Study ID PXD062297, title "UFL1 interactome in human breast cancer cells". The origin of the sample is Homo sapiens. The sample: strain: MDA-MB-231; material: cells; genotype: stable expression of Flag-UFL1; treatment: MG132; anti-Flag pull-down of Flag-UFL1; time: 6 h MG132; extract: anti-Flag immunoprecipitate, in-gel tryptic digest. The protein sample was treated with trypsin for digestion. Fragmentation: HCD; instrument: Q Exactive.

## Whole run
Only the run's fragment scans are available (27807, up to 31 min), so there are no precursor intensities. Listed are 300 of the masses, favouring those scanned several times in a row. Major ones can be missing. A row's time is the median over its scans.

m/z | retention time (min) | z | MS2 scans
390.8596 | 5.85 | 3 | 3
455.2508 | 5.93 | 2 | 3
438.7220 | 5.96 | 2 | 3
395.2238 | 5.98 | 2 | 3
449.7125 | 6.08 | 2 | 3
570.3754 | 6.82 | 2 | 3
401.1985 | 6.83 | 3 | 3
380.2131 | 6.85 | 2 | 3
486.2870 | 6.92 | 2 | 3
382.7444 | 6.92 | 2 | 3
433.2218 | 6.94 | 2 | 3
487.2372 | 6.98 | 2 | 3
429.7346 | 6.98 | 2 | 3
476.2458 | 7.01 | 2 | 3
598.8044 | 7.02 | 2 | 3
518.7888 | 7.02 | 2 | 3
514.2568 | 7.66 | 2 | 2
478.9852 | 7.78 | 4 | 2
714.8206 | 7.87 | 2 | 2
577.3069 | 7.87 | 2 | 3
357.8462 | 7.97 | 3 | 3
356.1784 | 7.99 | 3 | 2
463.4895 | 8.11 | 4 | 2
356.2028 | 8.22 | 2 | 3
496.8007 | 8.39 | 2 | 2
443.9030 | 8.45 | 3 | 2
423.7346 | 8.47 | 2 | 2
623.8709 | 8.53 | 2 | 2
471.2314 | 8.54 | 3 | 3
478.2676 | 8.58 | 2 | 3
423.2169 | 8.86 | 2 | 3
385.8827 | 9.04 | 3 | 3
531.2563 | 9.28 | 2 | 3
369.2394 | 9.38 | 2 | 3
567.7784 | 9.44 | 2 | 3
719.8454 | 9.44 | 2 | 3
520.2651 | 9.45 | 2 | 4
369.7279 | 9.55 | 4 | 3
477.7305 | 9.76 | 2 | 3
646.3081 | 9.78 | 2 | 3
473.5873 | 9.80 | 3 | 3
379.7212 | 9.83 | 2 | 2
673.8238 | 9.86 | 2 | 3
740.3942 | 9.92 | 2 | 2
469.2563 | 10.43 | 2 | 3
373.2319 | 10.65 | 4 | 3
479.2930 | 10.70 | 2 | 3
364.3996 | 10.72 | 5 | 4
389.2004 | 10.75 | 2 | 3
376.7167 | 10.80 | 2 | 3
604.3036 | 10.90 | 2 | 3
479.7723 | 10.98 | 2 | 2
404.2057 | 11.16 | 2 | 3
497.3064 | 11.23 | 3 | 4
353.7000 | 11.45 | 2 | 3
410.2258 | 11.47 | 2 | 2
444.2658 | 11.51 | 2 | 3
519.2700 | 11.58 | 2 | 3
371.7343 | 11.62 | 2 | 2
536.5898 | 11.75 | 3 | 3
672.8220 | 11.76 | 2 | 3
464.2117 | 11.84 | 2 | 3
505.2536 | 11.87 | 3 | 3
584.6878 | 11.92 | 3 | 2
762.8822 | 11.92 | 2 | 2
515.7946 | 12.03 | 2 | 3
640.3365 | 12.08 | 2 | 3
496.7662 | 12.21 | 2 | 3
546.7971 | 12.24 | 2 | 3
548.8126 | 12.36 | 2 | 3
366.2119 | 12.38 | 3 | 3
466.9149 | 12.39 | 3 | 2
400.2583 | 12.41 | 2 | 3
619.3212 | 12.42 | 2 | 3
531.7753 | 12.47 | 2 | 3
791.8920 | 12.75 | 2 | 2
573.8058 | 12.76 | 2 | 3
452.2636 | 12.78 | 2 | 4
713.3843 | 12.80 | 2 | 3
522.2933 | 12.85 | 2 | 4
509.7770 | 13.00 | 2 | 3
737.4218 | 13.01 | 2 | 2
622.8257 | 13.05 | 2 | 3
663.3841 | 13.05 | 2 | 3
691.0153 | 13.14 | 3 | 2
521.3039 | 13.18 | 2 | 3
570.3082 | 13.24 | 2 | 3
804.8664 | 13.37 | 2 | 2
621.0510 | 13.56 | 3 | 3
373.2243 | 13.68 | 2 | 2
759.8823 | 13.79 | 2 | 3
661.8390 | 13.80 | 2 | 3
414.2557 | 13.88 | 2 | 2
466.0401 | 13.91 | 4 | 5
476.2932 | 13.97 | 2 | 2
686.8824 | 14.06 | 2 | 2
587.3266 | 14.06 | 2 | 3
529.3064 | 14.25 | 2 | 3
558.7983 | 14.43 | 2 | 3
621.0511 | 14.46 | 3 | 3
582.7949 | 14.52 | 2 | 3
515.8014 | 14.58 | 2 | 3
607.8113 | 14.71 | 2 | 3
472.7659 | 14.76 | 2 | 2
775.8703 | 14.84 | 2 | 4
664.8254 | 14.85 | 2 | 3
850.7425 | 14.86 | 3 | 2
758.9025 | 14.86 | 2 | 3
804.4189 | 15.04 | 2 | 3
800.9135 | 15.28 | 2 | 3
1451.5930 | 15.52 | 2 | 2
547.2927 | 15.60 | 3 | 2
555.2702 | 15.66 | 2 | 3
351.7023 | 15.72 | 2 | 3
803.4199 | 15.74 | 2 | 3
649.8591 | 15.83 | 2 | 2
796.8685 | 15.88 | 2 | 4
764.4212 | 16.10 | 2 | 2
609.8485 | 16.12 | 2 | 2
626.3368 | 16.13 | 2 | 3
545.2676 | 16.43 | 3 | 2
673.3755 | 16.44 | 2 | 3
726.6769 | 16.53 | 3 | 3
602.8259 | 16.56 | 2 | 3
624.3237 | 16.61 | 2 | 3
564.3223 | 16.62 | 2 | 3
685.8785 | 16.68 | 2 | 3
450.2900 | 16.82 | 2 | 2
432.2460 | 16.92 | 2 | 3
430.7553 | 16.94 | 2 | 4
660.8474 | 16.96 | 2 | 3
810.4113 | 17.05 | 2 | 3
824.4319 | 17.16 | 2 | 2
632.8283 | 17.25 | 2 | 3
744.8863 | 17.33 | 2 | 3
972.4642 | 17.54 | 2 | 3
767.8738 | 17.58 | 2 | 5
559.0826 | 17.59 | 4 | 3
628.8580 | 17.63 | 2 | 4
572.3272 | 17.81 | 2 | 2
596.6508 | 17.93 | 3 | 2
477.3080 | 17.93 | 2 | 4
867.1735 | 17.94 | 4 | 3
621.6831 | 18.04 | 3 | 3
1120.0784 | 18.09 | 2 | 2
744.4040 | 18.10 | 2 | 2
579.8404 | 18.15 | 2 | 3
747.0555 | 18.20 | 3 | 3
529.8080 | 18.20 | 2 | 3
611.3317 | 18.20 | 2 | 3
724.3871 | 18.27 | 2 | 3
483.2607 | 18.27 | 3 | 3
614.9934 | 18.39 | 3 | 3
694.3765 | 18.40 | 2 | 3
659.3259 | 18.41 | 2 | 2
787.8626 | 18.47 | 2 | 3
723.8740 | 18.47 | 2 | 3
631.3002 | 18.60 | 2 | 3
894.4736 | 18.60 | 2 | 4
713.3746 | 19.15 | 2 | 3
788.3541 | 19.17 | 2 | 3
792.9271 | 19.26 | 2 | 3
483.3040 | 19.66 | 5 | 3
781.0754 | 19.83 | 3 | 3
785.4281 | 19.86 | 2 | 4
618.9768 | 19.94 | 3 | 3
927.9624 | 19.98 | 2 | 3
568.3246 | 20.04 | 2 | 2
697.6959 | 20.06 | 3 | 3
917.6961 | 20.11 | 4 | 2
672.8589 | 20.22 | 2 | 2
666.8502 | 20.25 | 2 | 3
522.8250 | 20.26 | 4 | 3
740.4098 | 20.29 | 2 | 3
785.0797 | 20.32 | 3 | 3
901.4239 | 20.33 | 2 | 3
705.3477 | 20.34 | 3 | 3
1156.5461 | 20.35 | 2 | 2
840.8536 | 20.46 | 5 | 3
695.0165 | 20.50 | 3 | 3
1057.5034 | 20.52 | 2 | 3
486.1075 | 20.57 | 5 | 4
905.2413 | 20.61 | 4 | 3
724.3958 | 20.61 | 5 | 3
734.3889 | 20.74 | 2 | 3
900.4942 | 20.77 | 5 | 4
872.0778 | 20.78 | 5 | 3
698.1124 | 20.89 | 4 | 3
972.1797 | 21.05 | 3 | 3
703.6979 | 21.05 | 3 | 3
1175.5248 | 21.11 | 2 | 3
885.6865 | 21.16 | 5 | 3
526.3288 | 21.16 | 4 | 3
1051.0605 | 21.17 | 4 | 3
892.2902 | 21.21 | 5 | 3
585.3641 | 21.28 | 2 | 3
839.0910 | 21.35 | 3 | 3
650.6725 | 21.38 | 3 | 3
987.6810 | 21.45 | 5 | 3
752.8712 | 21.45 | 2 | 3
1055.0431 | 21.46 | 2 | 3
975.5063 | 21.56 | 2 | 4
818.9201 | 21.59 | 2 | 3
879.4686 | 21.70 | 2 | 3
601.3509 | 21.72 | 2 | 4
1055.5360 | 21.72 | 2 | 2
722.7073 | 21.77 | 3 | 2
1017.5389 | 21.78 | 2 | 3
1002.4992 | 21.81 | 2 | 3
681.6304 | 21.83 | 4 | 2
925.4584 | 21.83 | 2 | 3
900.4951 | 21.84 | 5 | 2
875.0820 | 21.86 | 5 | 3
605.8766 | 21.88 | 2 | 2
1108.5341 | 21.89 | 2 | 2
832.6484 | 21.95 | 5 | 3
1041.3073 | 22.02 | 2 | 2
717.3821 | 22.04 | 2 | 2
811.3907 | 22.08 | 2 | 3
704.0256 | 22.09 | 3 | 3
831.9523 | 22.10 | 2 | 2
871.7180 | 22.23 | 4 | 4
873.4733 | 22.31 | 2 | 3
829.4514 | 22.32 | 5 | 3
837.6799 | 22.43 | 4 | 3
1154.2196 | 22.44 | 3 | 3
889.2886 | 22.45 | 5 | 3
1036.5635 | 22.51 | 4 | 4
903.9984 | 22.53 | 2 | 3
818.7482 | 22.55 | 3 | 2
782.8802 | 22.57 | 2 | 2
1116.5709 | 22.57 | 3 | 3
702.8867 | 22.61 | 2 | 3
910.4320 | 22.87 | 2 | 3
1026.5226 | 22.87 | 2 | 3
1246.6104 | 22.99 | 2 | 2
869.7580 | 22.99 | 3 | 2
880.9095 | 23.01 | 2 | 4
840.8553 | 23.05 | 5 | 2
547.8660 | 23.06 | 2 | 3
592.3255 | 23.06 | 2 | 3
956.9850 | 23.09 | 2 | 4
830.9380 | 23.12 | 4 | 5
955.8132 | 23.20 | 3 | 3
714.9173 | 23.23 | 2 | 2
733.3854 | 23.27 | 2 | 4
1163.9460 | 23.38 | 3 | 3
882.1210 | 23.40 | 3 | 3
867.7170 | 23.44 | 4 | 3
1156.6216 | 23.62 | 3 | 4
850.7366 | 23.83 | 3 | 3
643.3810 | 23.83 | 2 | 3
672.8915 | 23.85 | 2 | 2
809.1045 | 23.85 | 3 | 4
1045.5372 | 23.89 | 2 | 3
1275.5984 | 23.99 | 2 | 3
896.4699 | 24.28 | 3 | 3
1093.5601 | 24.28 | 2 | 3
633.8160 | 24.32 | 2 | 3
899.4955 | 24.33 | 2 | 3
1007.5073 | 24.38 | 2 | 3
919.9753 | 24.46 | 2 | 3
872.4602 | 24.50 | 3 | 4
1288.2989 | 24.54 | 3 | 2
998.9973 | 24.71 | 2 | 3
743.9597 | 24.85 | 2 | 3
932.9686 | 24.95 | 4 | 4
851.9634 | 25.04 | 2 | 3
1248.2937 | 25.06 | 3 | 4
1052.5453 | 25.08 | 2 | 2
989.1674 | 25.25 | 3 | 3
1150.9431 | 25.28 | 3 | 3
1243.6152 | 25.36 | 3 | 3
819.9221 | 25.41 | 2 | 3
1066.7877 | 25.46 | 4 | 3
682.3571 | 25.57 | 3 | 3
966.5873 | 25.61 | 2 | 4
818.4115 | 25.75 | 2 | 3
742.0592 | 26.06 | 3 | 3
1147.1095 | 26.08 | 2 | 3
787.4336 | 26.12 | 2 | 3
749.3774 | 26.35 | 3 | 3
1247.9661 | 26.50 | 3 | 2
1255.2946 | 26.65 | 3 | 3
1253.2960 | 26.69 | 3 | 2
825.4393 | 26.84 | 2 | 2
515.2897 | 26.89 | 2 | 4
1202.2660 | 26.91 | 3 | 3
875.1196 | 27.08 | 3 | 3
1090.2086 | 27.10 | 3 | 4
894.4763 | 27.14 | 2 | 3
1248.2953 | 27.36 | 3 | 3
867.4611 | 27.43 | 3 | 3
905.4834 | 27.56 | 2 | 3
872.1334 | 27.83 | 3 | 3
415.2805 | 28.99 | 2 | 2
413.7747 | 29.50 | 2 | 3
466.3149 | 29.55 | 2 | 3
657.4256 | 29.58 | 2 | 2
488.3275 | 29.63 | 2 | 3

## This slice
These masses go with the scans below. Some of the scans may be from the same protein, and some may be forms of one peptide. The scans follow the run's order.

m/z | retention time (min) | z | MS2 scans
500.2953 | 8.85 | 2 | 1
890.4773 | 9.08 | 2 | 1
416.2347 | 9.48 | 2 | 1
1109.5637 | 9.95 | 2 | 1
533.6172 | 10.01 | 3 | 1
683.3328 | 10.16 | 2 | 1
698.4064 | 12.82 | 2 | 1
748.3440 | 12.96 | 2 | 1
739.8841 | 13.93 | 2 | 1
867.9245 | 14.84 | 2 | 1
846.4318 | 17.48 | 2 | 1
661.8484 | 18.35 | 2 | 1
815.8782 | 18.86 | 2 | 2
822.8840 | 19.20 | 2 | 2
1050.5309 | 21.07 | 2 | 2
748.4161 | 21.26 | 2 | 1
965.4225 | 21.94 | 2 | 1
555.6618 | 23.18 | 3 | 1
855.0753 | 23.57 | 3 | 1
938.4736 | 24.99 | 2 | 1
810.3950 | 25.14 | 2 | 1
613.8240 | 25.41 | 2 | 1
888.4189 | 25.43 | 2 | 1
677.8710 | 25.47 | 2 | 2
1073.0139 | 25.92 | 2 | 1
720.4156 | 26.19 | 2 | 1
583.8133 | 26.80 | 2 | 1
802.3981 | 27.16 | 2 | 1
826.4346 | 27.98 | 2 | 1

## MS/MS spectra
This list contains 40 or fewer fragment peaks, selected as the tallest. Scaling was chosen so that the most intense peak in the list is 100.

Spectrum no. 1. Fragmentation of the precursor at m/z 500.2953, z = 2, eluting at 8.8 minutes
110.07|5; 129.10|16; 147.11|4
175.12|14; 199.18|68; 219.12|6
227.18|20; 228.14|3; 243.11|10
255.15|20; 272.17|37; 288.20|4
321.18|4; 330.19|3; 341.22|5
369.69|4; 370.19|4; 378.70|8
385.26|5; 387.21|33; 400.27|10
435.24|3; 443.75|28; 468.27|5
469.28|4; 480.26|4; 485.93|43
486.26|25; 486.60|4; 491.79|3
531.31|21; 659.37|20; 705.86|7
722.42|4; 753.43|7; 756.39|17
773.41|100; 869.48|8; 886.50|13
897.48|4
Ions assigned:
ion	m/z
y(1) +R	175.12
y(2) +P	272.17
y(3) +K	400.27
y(4) +M	531.31
y(5) +Q	659.37
y(5)^2+	330.19
y(6) +N	773.41
y(6)^2+	387.21
y(7) +I	886.50
y(7)^2+	443.75
b(2) +II	227.18
b(3) +N	341.22
b(4) +Q	469.28
y(2)-NH3	255.15
y(6)-NH3	756.39
y(6)-NH3^2+	378.70
y(7)-NH3^2+	435.24
a(2)	199.18
precursor-NH3^2+	491.79
IN internal	228.14
NQ internal	243.11
Candidate: IINQMKPR
Confidence in the match: 99%

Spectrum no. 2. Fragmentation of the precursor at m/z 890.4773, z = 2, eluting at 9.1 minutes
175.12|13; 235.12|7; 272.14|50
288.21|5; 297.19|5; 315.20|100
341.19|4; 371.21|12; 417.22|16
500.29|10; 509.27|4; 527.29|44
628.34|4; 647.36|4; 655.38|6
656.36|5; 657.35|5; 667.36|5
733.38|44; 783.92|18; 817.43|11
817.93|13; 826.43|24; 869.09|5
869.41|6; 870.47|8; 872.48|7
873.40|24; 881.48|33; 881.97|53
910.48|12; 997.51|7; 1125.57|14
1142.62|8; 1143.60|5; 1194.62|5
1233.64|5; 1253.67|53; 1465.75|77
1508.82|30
Ions assigned:
ion	m/z
y(3) +PAK	315.20
y(5) +PD	527.29
y(6) +K	655.38
y(8) +SQ	870.47
y(15)	1508.82
b(2) +RD	272.14
b(6)	667.36
b(9) +SGV	910.48
b(10) +S	997.51
b(11) +Q	1125.57
b(12) +K	1253.67
b(14) +PD	1465.75
b(14)^2+	733.38
b(16)^2+ +PA	817.43
y(3)-H2O	297.19
y(5)-H2O	509.27
a(3)	341.19
precursor-H2O^2+	881.48
precursor-NH3^2+	881.97
b(16)^2+ isotope	817.93
Candidate: RDPALNSGVSQKPDPAK
Confidence in the match: 99%

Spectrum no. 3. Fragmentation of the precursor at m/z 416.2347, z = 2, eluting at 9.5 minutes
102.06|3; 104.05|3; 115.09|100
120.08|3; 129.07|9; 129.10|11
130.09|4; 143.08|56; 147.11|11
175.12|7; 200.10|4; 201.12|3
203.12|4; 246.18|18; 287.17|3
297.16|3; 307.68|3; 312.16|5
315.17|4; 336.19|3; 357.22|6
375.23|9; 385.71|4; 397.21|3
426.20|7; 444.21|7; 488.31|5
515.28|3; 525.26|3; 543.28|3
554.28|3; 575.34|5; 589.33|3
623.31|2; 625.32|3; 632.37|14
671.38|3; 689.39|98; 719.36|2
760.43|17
Ions assigned:
ion	m/z
y(1) +R	175.12
y(5)	632.37
y(6) +G	689.39
y(7) +A	760.43
b(2) +AA	143.08
b(3) +G	200.10
b(4) +P	297.16
a(2)	115.09
AG internal	129.07
immonium F	120.08
Candidate: AAGPGRFR
Confidence in the match: 90%

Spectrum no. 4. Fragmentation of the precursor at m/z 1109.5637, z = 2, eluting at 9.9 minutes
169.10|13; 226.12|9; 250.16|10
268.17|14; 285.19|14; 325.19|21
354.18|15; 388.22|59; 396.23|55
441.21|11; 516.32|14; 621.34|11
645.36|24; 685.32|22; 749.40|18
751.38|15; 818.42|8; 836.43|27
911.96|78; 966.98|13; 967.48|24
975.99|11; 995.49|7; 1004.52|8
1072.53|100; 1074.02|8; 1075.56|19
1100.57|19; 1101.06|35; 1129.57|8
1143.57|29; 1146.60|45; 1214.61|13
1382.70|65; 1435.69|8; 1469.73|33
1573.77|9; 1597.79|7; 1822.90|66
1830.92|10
Ions assigned:
ion	m/z
y(4)	388.22
y(5) +K	516.32
y(6) +E	645.36
y(11)	1072.53
y(12) +A	1143.57
y(13) +A	1214.61
y(15) +PA	1382.70
y(16) +S	1469.73
y(17) +Q	1597.79
y(19) +PQ	1822.90
y(19)^2+	911.96
y(20)^2+ +Q	975.99
b(2) +AP	169.10
b(3) +V	268.17
b(4) +Q	396.23
b(6) +PQ	621.34
b(7) +Q	749.40
b(8) +S	836.43
b(10) +PA	1004.52
b(11) +A	1075.56
b(12) +A	1146.60
b(17)	1573.77
b(19) +EK	1830.92
y(20)-H2O^2+	966.98
y(20)-NH3^2+	967.48
b(3)-H2O	250.16
b(8)-H2O	818.42
b(12)-NH3	1129.57
precursor-NH3^2+	1101.06
QP internal	226.12
PVQ internal	325.19
QPQ internal	354.18
PQQS internal	441.21
Candidate: APVQPQQSPAAAPGGTDEKPSGK
Confidence in the match: 99%

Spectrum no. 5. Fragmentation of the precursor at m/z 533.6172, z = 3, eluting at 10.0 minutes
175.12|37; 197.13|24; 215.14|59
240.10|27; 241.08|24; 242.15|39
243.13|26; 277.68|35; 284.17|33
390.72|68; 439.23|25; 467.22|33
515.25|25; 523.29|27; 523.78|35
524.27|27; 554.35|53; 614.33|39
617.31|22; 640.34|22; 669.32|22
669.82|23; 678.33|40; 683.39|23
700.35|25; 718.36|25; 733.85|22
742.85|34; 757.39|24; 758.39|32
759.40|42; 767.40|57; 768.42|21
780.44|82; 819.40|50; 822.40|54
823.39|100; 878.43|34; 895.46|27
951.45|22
Ions assigned:
ion	m/z
y(1) +R	175.12
y(5)	554.35
y(5)^2+	277.68
y(7) +PE	780.44
y(7)^2+	390.72
b(5)	617.31
b(6) +T	718.36
b(7) +T	819.40
b(6)-H2O	700.35
Candidate: RPESFTTPEGPKPR
Confidence in the match: 90%

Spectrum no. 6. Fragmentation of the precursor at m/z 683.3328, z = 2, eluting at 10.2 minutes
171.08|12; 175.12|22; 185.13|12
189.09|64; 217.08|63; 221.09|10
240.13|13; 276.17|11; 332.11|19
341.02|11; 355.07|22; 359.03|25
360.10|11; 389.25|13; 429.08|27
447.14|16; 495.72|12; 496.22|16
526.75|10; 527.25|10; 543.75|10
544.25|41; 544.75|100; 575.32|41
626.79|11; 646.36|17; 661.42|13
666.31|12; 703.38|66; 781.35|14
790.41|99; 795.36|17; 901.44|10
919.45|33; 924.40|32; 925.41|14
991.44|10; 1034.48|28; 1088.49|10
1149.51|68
Ions assigned:
ion	m/z
y(1) +R	175.12
y(6)	666.31
y(7) +E	795.36
y(8) +E	924.40
y(9)^2+ +K	526.75
y(11)^2+ +AE	626.79
b(2) +LA	185.13
y(9)-H2O	1034.48
y(9)^2+ isotope	527.25
Candidate: LAEKEETGMAMR
Confidence in the match: 90%

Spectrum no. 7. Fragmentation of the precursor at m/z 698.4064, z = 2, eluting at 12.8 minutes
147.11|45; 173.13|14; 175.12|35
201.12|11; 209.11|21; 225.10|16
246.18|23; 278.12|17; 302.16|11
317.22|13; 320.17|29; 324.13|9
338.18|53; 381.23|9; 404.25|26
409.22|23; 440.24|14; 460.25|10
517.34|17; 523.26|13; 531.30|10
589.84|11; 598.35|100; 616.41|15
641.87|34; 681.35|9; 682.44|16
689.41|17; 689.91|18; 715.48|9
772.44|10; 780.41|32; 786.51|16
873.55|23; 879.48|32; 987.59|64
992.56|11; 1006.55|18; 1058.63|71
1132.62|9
Ions assigned:
ion	m/z
y(1) +K	147.11
y(2) +V	246.18
y(3) +A	317.22
y(4) +S	404.25
y(5) +L	517.34
y(6) +V	616.41
y(7) +V	715.48
y(8) +A	786.51
y(9) +S	873.55
y(10) +N	987.59
y(11) +A	1058.63
y(12)^2+ +H	598.35
y(13)^2+ +S	641.87
b(2) +LS	201.12
b(3) +H	338.18
b(4) +A	409.22
b(5) +N	523.26
b(8) +SAV	780.41
b(9) +V	879.48
b(9)^2+	440.24
b(10) +L	992.56
y(12)-NH3^2+	589.84
b(3)-H2O	320.17
b(11)-H2O^2+	531.30
b(12)-H2O	1132.62
a(2)	173.13
a(4)	381.23
HA internal	209.11
SH internal	225.10
Candidate: LSHANSAVVLSAVK
Confidence in the match: 99%

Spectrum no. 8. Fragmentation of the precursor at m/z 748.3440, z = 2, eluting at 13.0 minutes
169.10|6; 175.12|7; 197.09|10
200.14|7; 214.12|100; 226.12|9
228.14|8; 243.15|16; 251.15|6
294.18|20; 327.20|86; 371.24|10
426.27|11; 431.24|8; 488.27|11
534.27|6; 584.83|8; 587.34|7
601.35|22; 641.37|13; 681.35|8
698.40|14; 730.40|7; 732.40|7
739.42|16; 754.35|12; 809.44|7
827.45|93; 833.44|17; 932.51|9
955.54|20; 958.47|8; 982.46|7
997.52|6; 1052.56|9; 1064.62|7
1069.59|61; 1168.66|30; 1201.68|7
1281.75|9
Ions assigned: none made
Candidate: none found

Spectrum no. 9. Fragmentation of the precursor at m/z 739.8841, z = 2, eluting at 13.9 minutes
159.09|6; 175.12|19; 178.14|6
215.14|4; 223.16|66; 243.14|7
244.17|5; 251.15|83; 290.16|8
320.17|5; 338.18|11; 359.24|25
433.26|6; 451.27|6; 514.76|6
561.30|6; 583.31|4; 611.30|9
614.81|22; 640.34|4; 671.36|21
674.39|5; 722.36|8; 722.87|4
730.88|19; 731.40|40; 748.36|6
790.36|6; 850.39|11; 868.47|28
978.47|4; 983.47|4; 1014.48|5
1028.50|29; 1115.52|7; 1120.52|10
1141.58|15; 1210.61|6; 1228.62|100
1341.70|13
Ions assigned:
ion	m/z
y(1) +R	175.12
y(3) +LA	359.24
y(5) +SD	561.30
y(6) +L	674.39
y(8) +HG	868.47
y(9) +C[+57.0215]	1028.50
y(9)^2+	514.76
y(10) +L	1141.58
y(11) +S	1228.62
y(11)^2+	614.81
y(12) +L	1341.70
y(12)^2+	671.36
b(2) +HL	251.15
b(3) +S	338.18
b(4) +L	451.27
b(5) +C[+57.0215]	611.30
b(6) +H	748.36
b(10)	1120.52
y(11)-H2O	1210.61
b(3)-H2O	320.17
b(4)-H2O	433.26
a(2)	223.16
a(5)	583.31
precursor-H2O^2+	730.88
Candidate: HLSLC[+57.0215]HGLSDLAR
Confidence in the match: 99%

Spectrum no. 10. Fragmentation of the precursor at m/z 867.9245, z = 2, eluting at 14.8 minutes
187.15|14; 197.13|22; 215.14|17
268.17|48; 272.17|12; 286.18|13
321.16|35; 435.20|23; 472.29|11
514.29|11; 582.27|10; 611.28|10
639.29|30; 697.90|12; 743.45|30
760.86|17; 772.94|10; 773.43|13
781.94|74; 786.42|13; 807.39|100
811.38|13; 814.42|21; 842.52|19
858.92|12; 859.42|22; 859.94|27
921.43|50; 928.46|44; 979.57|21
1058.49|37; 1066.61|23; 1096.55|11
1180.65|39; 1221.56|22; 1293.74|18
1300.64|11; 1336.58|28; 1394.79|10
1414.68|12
Ions assigned:
ion	m/z
y(2) +C[+71.0371]K	321.16
y(3) +N	435.20
y(4) +F	582.27
y(5) +G	639.29
y(7) +PA	807.39
y(8) +N	921.43
y(9) +H	1058.49
y(10) +Y	1221.56
y(10)^2+	611.28
y(11) +D	1336.58
y(13)^2+ +AL	760.86
y(14)^2+ +T	811.38
b(2) +LT	215.14
b(3) +A	286.18
b(5) +LD	514.29
b(7) +YH	814.42
b(8) +N	928.46
b(10) +PA	1096.55
b(12) +GF	1300.64
b(13) +N	1414.68
b(2)-H2O	197.13
b(3)-H2O	268.17
a(2)	187.15
a(7)	786.42
precursor-H2O^2+	858.92
precursor-NH3^2+	859.42
Candidate: LTALDYHNPAGFNC[+71.0371]K
Confidence in the match: 75%
Next best: something unlisted (confidence 25%)

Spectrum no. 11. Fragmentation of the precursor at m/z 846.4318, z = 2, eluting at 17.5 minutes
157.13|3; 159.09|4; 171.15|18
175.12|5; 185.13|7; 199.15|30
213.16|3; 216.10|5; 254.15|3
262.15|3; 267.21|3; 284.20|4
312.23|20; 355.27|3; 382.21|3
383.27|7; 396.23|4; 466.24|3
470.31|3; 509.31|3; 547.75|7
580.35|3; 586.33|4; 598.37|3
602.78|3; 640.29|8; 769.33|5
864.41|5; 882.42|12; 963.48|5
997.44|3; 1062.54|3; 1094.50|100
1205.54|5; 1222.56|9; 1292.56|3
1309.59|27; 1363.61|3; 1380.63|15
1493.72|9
Ions assigned:
ion	m/z
y(1) +R	175.12
y(2) +S	262.15
y(4) +GF	466.24
y(5) +C[+71.0371]	640.29
y(6) +E	769.33
y(7) +L	882.42
y(8) +D	997.44
y(9) +P	1094.50
y(9)^2+	547.75
y(10) +Q	1222.56
y(11) +S	1309.59
y(12) +A	1380.63
y(13) +L	1493.72
b(2) +VV	199.15
b(3) +L	312.23
b(4) +A	383.27
b(5) +S	470.31
b(6) +Q	598.37
y(7)-H2O	864.41
y(10)-NH3	1205.54
y(10)-H2O^2+	602.78
y(11)-NH3	1292.56
y(12)-NH3	1363.61
b(6)-H2O	580.35
a(2)	171.15
a(4)	355.27
LA-CO internal	157.13
LA internal	185.13
VL internal	213.16
SQ internal	216.10
VLA internal	284.20
Candidate: VVLASQPDLEC[+71.0371]GFSR
Confidence in the match: 90%

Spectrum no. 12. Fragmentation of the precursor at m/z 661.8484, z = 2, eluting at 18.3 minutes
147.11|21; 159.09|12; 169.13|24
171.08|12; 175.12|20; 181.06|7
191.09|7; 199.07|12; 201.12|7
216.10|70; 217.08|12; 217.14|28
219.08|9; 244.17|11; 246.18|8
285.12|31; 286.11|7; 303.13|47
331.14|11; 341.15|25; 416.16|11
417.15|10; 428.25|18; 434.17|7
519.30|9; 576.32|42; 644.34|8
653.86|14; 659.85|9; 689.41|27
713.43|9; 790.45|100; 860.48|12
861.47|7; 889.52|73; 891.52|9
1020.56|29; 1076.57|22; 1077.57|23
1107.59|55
Ions assigned: none made
Candidate: no reliable match

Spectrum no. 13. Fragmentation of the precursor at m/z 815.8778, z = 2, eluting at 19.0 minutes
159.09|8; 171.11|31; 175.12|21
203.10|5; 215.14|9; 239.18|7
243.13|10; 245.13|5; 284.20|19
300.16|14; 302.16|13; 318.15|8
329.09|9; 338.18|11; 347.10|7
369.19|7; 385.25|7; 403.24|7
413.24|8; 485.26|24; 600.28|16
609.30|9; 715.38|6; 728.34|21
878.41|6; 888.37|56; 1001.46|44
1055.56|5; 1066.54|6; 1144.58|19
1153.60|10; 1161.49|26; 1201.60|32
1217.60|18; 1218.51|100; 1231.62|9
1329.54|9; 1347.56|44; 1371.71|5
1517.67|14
Ions assigned:
ion	m/z
y(1) +R	175.12
y(2) +Y	338.18
y(3) +F	485.26
y(4) +D	600.28
y(5) +Q	728.34
y(6) +C[+57.0215]	888.37
y(7) +L	1001.46
y(8) +C[+57.0215]	1161.49
y(9) +G	1218.51
y(10) +E	1347.56
y(12) +GL	1517.67
b(2) +IG	171.11
b(3) +L	284.20
b(4) +E	413.24
y(10)-H2O	1329.54
a(4)	385.25
LE-CO internal	215.14
LE internal	243.13
GLE internal	300.16
EGC[+57.0215]-H2O internal	329.09
EGC[+57.0215] internal	347.10
Candidate: IGLEGC[+57.0215]LC[+57.0215]QDFYR
Confidence in the match: 99%

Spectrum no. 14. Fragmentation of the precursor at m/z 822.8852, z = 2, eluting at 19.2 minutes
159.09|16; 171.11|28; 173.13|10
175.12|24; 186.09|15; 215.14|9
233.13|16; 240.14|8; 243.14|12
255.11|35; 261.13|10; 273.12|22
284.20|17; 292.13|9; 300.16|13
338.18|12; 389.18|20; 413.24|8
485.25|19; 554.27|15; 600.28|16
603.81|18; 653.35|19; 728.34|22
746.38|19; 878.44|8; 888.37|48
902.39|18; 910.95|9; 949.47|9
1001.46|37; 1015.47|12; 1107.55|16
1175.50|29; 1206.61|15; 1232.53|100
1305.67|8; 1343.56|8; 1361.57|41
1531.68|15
Compared with scan 13, the neutral mass is about 14.01 Da heavier. Recurring here: scan 13's b(4), y(1), y(2), y(3), y(4), y(5), y(6) and y(7). Shifted by that mass: that scan's y(8) to 1175.50, y(9) to 1232.53, y(10) to 1361.57, y(12) to 1531.68.
Ions assigned:
ion	m/z
y(1) +R	175.12
y(2) +Y	338.18
y(3) +F	485.25
y(4) +D	600.28
y(5) +Q	728.34
y(6) +C[+57.0215]	888.37
y(7) +L	1001.46
y(8) +C[+71.0371]	1175.50
y(9) +G	1232.53
y(10) +E	1361.57
y(12) +GL	1531.68
b(2) +IG	171.11
b(3) +L	284.20
b(4) +E	413.24
y(10)-H2O	1343.56
LE-CO internal	215.14
LE internal	243.14
GLE internal	300.16
Candidate: IGLEGC[+71.0371]LC[+57.0215]QDFYR
Confidence in the match: 90%

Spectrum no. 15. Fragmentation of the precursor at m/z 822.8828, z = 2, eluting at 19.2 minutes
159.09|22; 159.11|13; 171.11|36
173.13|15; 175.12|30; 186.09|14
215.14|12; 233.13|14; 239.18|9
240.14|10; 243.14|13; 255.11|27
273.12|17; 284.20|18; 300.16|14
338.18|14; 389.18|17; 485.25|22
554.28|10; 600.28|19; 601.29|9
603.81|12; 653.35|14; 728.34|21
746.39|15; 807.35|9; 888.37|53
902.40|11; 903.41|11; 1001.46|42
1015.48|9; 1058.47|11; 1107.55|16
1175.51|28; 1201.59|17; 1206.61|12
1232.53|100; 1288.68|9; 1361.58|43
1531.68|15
Same precursor as scan 14 and at about the same time. Recurring here: that scan's y(4), y(5), y(6), y(7), y(8), y(9), y(10) and y(12).
Ions assigned:
ion	m/z
y(1) +R	175.12
y(2) +Y	338.18
y(3) +F	485.25
y(4) +D	600.28
y(5) +Q	728.34
y(6) +C[+57.0215]	888.37
y(7) +L	1001.46
y(8) +C[+71.0371]	1175.51
y(9) +G	1232.53
y(10) +E	1361.58
y(12) +GL	1531.68
b(2) +IG	171.11
b(3) +L	284.20
LE-CO internal	215.14
LE internal	243.14
GLE internal	300.16
Candidate: IGLEGC[+71.0371]LC[+57.0215]QDFYR
Confidence in the match: 90%

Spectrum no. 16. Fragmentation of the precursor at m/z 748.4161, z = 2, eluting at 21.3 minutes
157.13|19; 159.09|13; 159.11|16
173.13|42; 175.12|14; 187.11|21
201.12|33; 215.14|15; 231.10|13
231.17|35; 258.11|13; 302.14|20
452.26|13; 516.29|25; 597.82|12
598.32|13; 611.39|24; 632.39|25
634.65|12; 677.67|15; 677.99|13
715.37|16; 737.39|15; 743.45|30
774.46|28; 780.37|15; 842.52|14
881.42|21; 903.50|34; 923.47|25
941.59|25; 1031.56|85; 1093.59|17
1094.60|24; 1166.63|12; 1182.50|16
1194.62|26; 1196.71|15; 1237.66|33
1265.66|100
Ions assigned:
ion	m/z
y(2) +IV	231.17
b(5)	611.39
b(6) +Y	774.46
b(7) +E	903.50
b(7)^2+	452.26
b(8) +Q	1031.56
b(8)^2+	516.29
b(9) +Y	1194.62
b(9)^2+	597.82
b(10) +A	1265.66
a(9)	1166.63
EQ internal	258.11
b(9)^2+ isotope	598.32
Candidate: IRDLLYEQYAIV
Confidence in the match: 99%

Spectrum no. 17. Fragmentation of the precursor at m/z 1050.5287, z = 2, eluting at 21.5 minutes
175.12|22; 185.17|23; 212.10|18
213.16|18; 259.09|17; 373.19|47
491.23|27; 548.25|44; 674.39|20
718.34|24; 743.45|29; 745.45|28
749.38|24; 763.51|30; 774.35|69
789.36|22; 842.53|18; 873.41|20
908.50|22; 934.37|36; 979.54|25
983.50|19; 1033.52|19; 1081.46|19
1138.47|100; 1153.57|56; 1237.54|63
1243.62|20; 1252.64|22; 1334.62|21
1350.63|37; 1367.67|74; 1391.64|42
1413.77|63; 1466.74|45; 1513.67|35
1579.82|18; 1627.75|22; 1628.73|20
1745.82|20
Ions assigned:
ion	m/z
y(9)	908.50
y(11) +C[+71.0371]A	1153.57
y(12) +V	1252.64
y(13) +D	1367.67
y(14) +V	1466.74
y(15) +L	1579.82
b(16)	1627.75
Candidate: SFANTLVDVC[+71.0371]AYAGSGNVLK
Confidence in the match: 40%
Next best: something unlisted (confidence 60%)

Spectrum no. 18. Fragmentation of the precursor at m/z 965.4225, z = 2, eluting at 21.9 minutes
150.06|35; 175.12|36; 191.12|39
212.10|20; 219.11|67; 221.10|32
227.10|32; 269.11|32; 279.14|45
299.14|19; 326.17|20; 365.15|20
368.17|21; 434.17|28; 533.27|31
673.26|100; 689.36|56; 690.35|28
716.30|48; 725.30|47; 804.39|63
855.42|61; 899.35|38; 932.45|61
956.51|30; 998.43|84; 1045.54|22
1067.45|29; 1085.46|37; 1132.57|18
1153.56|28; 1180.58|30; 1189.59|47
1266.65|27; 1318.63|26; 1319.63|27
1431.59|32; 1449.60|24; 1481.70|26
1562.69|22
Ions assigned:
ion	m/z
y(1) +M	150.06
y(2) +A	221.10
y(3) +F	368.17
b(6)	673.26
b(9) +PEV	998.43
b(10) +S	1085.46
b(13) +YNS	1449.60
b(13)^2+	725.30
b(14) +I	1562.69
b(10)-H2O	1067.45
b(13)-H2O	1431.59
b(13)-H2O^2+	716.30
PEV internal	326.17
SYN internal	365.15
Candidate: FSHDADPEVSYNSIFAM
Confidence in the match: 99%

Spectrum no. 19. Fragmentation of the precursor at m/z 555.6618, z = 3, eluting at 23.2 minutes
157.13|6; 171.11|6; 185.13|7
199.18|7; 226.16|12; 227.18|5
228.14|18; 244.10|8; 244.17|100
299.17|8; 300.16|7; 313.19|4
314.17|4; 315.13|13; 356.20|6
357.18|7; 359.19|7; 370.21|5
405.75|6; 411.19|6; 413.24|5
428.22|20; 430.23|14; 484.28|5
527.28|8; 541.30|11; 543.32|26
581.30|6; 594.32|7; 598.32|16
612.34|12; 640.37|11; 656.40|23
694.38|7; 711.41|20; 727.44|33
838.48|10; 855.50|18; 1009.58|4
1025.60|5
Ions assigned:
ion	m/z
y(2) +PK	244.17
y(3) +D	359.19
y(4) +A	430.23
y(5) +I	543.32
y(6) +I	656.40
y(7) +A	727.44
y(8) +Q	855.50
y(10) +AV	1025.60
b(2) +IN	228.14
b(3) +E	357.18
b(4) +A	428.22
b(5) +I	541.30
b(6) +V	640.37
b(7) +A	711.41
b(10) +VQA	1009.58
y(2)-H2O	226.16
y(8)-NH3	838.48
b(4)-NH3	411.19
b(7)-NH3	694.38
AI-CO internal	157.13
VA internal	171.11
AI internal	185.13
II-CO internal	199.18
II internal	227.18
AVQ internal	299.17
IAD internal	300.16
QAI internal	313.19
EAI internal	314.17
NEA internal	315.13
AVQA internal	370.21
EAIV internal	413.24
Candidate: INEAIVAVQAIIADPK
Confidence in the match: 99%

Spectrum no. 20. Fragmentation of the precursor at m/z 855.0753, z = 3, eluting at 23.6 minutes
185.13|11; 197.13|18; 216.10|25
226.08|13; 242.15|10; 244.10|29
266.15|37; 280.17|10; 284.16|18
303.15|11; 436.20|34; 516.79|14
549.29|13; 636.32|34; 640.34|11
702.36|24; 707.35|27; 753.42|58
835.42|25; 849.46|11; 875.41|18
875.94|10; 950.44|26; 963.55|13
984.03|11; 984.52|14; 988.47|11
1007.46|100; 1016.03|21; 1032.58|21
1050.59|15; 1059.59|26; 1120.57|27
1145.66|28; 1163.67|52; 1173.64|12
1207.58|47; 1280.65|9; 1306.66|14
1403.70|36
Ions assigned:
ion	m/z
y(8)	988.47
y(18)^2+	1016.03
b(2) +NE	244.10
b(2)-H2O	226.08
a(2)	216.10
Candidate: NEC[+71.0371]DPALALLSDYVLHNSNTM[+15.9949]R
Confidence in the match: 25%
Next best: something unlisted (confidence 75%)

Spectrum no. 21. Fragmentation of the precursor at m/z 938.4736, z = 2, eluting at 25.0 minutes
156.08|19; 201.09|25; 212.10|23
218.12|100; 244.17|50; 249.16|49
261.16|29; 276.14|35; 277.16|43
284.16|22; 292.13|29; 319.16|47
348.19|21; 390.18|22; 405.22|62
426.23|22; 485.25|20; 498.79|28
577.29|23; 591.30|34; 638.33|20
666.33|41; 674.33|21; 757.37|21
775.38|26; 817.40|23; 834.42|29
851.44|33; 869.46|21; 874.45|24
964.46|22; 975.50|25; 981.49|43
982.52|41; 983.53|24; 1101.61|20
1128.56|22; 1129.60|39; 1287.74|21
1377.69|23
Ions assigned:
ion	m/z
y(2) +AQ	218.12
y(3) +T	319.16
b(2) +LY	277.16
b(3) +Q	405.22
b(5) +FN	666.33
b(7) +PA	834.42
b(8) +F	981.49
b(9) +F	1128.56
y(2)-NH3	201.09
b(7)-NH3	817.40
b(8)-NH3	964.46
a(2)	249.16
NP internal	212.10
QF internal	276.14
YQ internal	292.13
QFN internal	390.18
PAFFQ internal	591.30
Candidate: LYQFNPAFFQTTVTAQ
Confidence in the match: 99%

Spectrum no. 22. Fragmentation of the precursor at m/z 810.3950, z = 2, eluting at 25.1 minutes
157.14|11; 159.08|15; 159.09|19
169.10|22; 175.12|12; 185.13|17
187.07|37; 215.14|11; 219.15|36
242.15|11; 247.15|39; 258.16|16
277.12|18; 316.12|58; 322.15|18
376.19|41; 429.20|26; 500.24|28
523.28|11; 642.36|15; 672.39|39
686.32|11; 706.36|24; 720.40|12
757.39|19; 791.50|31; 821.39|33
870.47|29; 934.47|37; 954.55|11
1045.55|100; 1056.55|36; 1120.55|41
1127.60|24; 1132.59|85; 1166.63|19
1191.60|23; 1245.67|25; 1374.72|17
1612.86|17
Ions assigned:
ion	m/z
y(1) +R	175.12
y(2) +M[+15.9949]	322.15
y(6)	706.36
y(7) +D	821.39
y(8) +I	934.47
y(9) +W	1120.55
y(10) +A	1191.60
b(2) +DA	187.07
b(3) +E	316.12
b(4) +L	429.20
b(5) +A	500.24
b(6) +W	686.32
y(2)-CH4SO	258.16
y(6)-CH4SO	642.36
y(7)-CH4SO	757.39
y(8)-CH4SO	870.47
y(9)-CH4SO	1056.55
y(10)-CH4SO	1127.60
a(2)	159.08
immonium W	159.09
Candidate: DAELAWIDGVLDM[+15.9949]R
Confidence in the match: 99%

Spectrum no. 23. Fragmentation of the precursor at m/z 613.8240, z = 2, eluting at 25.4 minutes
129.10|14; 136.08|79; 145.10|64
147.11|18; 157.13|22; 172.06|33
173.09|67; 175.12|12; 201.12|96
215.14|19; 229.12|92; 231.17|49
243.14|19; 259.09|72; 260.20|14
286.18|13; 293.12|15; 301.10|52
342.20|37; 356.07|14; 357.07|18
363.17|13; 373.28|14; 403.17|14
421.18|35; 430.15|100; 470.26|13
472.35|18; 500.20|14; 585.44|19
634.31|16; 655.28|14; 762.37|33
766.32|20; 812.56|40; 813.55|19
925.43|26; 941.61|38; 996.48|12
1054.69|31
Against scan 16, this peptide measures about 269.18 Da lighter. Recurring here: scan 16's y(2). Moved by the same mass: that scan's b(5) to 342.20 (b(3) here), b(7) to 634.31 (b(5) here), b(8) to 762.37 (b(6) here), b(10) to 996.48 (b(8) here).
Ions assigned:
ion	m/z
y(2) +IV	231.17
b(2) +DL	229.12
b(3) +L	342.20
b(5) +YE	634.31
b(6) +Q	762.37
b(8) +YA	996.48
a(2)	201.12
QYA internal	363.17
YEQ-H2O internal	403.17
YEQ internal	421.18
immonium Y	136.08
Candidate: DLLYEQYAIV
Confidence in the match: 99%

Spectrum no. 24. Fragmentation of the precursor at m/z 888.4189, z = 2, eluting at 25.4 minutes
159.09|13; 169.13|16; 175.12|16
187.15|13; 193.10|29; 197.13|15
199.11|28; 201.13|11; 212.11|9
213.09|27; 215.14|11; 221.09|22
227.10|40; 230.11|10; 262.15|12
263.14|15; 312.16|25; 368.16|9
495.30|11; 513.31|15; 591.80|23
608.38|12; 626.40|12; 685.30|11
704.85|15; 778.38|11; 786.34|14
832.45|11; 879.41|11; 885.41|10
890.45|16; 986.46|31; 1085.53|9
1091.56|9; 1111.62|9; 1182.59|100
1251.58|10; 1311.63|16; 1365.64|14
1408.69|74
Ions assigned:
ion	m/z
y(7)	832.45
y(9) +MQ	1091.56
y(10) +C[+57.0215]	1251.58
y(11) +N	1365.64
b(2) +PD	213.09
b(3) +V	312.16
b(6) +VNC[+57.0215]	685.30
Candidate: PDVVNC[+57.0215]MQTDNLELK
Confidence in the match: 85%
Next best: something unlisted (confidence 15%)

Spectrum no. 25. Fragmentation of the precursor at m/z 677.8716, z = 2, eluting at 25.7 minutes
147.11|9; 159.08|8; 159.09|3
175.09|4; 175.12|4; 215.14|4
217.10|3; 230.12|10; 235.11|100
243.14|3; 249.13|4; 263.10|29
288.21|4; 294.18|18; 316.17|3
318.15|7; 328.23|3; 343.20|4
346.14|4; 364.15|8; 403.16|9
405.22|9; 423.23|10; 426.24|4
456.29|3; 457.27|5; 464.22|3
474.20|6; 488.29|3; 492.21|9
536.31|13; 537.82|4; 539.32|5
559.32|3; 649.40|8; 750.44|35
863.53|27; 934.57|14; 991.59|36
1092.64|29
Ions assigned:
ion	m/z
y(1) +K	147.11
y(2) +F	294.18
y(3) +E	423.23
y(4) +L	536.31
y(5) +L	649.40
y(6) +T	750.44
y(7) +I	863.53
y(8) +A	934.57
y(9) +G	991.59
y(10) +T	1092.64
b(2) +DF	263.10
b(3) +T	364.15
b(5) +GA	492.21
y(3)-H2O	405.22
y(10)-H2O^2+	537.82
b(3)-H2O	346.14
b(4)-H2O	403.16
b(5)-H2O	474.20
a(2)	235.11
a(5)	464.22
TG internal	159.08
IT internal	215.14
TGA internal	230.12
LE internal	243.14
FT internal	249.13
ITL internal	328.23
TGAI internal	343.20
Candidate: DFTGAITLLEFK
Confidence in the match: 99%

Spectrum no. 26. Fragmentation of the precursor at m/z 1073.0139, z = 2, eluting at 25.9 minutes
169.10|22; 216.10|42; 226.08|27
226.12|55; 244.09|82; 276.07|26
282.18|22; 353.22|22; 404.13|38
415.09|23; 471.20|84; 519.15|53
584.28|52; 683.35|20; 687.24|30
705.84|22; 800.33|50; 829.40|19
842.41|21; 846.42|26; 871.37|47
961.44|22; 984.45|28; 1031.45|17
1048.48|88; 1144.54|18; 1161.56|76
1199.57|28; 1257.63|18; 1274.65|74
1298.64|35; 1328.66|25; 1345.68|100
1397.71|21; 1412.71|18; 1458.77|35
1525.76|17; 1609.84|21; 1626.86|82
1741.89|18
Ions assigned:
ion	m/z
y(4)	471.20
y(5) +L	584.28
y(6) +V	683.35
y(7) +Y	846.42
y(8) +D	961.44
y(9) +S	1048.48
y(10) +L	1161.56
y(11) +L	1274.65
y(12) +A	1345.68
y(13) +L	1458.77
y(15) +PA	1626.86
y(16) +D	1741.89
b(2) +NE	244.09
b(3) +C[+57.0215]	404.13
b(4) +D	519.15
b(6) +PA	687.24
b(7) +L	800.33
b(8) +A	871.37
b(9) +L	984.45
y(7)-NH3	829.40
y(9)-NH3	1031.45
y(10)-NH3	1144.54
y(11)-NH3	1257.63
y(12)-NH3	1328.66
y(15)-NH3	1609.84
b(2)-H2O	226.08
a(2)	216.10
PA internal	169.10
C[+57.0215]D internal	276.07
PAL internal	282.18
PALA internal	353.22
Candidate: NEC[+57.0215]DPALALLSDYVLHNSN
Confidence in the match: 90%

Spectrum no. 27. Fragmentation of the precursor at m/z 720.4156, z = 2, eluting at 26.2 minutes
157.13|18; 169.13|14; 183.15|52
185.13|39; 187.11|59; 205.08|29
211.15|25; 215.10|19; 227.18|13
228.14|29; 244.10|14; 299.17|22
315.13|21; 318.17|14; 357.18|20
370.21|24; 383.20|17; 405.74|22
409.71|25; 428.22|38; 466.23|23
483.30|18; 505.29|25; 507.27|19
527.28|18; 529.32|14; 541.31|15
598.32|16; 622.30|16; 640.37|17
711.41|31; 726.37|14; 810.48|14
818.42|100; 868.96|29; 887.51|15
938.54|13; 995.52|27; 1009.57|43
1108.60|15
Compared with scan 19, this peptide measures about 225.15 Da lighter. The peaks in common include that scan's b(2), b(3), b(4), b(5), b(6), b(7) and b(10). Moved by the same mass: that scan's y(4) to 205.08 (y(2) here), y(5) to 318.17 (y(3) here).
Ions assigned:
ion	m/z
y(2) +AD	205.08
y(3) +I	318.17
b(2) +IN	228.14
b(3) +E	357.18
b(4) +A	428.22
b(5) +I	541.31
b(6) +V	640.37
b(7) +A	711.41
b(8) +V	810.48
b(9) +Q	938.54
b(10) +A	1009.57
AVQ internal	299.17
NEA internal	315.13
AVQA internal	370.21
Candidate: INEAIVAVQAIIAD
Confidence in the match: 99%

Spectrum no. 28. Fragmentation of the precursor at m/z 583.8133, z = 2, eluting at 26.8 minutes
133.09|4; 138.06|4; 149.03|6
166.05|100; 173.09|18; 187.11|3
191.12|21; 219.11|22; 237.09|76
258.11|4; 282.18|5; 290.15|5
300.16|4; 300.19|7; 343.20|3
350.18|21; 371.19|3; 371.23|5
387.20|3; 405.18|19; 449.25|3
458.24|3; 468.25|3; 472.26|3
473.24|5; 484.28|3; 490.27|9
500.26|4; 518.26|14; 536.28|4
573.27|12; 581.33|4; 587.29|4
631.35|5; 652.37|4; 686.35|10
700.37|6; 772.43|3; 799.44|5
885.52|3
Ions assigned:
ion	m/z
y(1) +M[+15.9949]	166.05
y(2) +A	237.09
y(3) +L	350.18
y(4) +V	449.25
y(5) +S	536.28
b(2) +FA	219.11
b(3) +A	290.15
b(4) +D	405.18
b(5) +I	518.26
b(6) +I	631.35
y(2)-CH4SO	173.09
b(7)-H2O	700.37
b(8)-H2O	799.44
a(2)	191.12
a(5)	490.27
SV internal	187.11
AAD internal	258.11
ISV-H2O internal	282.18
ADI internal	300.16
ISV internal	300.19
SVLA internal	371.23
Candidate: FAADIISVLAM[+15.9949]
Confidence in the match: 99%

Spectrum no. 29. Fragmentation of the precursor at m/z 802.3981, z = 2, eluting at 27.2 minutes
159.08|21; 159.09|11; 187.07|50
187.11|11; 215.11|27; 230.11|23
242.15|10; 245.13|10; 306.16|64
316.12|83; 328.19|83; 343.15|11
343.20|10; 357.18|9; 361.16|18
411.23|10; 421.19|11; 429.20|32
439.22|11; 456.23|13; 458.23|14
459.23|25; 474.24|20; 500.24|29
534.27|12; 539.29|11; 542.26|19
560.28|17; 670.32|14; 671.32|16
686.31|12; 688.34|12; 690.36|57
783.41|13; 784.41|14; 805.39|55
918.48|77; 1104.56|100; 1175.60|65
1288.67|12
Against scan 22, this peptide measures about 15.99 Da lighter. Shared peaks include that scan's b(2), b(3), b(4), b(5) and b(6). Moved by the same mass: scan 22's y(2) to 306.16, y(6) to 690.36, y(7) to 805.39, y(8) to 918.48, y(9) to 1104.56.
Ions assigned:
ion	m/z
y(2) +MR	306.16
y(3) +D	421.19
y(4) +L	534.27
y(6) +GV	690.36
y(7) +D	805.39
y(8) +I	918.48
y(9) +W	1104.56
y(10) +A	1175.60
y(11) +L	1288.67
b(2) +DA	187.07
b(3) +E	316.12
b(4) +L	429.20
b(5) +A	500.24
b(6) +W	686.31
a(2)	159.08
VLD internal	328.19
VLDM internal	459.23
immonium W	159.09
Candidate: DAELAWIDGVLDMR
Confidence in the match: 99%

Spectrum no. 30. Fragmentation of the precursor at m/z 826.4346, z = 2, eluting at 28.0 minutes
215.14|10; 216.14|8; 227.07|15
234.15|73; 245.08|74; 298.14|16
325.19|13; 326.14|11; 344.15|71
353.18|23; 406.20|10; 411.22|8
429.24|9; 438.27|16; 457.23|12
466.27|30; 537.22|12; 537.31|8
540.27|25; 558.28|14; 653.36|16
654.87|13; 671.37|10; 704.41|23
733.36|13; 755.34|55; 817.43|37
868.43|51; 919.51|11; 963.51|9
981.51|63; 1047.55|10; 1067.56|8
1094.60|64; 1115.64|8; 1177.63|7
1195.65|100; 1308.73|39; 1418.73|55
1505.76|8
Ions assigned: none made
Candidate: unknown

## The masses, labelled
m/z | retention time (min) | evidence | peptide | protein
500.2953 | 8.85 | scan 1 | IINQMKPR | CPSF2
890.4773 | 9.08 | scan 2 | RDPALNSGVSQKPDPAK | TOP2A
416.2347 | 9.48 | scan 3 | AAGPGRFR | CCDC80
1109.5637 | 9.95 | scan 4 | APVQPQQSPAAAPGGTDEKPSGK | PSMD2
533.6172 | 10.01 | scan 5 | RPESFTTPEGPKPR | SLBP
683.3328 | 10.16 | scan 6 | LAEKEETGMAMR | TGM2
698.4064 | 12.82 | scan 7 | LSHANSAVVLSAVK | AP2B1 (or a close relative)
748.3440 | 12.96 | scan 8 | unknown | -
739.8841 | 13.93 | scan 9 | HLSLC[+57.0215]HGLSDLAR | CPSF2
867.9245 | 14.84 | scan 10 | LTALDYHNPAGFNC[+71.0371]K (uncertain) | RTRAF, if the peptide is right
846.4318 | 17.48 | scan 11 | VVLASQPDLEC[+71.0371]GFSR | CPSF2
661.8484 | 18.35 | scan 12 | unknown | -
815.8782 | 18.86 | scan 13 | IGLEGC[+57.0215]LC[+57.0215]QDFYR | CPSF2
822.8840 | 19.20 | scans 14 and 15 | IGLEGC[+71.0371]LC[+57.0215]QDFYR | CPSF2
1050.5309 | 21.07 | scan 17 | SFANTLVDVC[+71.0371]AYAGSGNVLK (only a guess) | PSMD2, if the peptide is right
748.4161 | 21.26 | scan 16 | IRDLLYEQYAIV | CPSF2
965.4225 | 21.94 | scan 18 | FSHDADPEVSYNSIFAM | PSMD2
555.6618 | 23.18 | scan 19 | INEAIVAVQAIIADPK | RTRAF
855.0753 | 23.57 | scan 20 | NEC[+71.0371]DPALALLSDYVLHNSNTM[+15.9949]R (only a guess) | PSMD2, if the peptide is right
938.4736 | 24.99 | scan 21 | LYQFNPAFFQTTVTAQ | EIF3K
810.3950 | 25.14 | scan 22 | DAELAWIDGVLDM[+15.9949]R | CPSF2
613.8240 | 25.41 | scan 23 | DLLYEQYAIV | CPSF2
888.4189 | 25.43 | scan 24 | PDVVNC[+57.0215]MQTDNLELK | AP2B1 (or a close relative)
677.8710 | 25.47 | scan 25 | DFTGAITLLEFK | IFT56
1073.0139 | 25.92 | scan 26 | NEC[+57.0215]DPALALLSDYVLHNSN | PSMD2
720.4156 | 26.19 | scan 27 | INEAIVAVQAIIAD | RTRAF
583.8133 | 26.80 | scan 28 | FAADIISVLAM[+15.9949] | PSMD2
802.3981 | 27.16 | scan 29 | DAELAWIDGVLDMR | CPSF2
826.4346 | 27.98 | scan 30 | unknown | -

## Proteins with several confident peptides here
- Scans 1, 9, 11, 13, 14, 15, 16, 22, 23 and 29: 7 peptides of Cleavage and polyadenylation specificity factor subunit 2 (CPSF2, Q9P2I0). These scans cover residues 307-319, 325-339, 552-559, 625-638 and 758-782 of its 782 residues.
- Scans 4, 18, 26 and 28: 4 peptides of 26S proteasome non-ATPase regulatory subunit 2 (PSMD2, Q13200). These scans cover residues 9-31, 121-131, 457-475 and 713-729 of its 908 residues. Scans 17 and 20 may belong here too.
- Scans 7 and 24: 2 peptides of AP-2 complex subunit beta (AP2B1, P63010). These scans cover residues 52-66 and 248-261 of its 937 residues. Each could also come from a close relative.
- Scans 19 and 27: 2 peptides of RNA transcription, translation and transport factor protein (RTRAF, Q9Y224). These scans cover residues 219-234 of its 244 residues. Scan 10 may belong here too.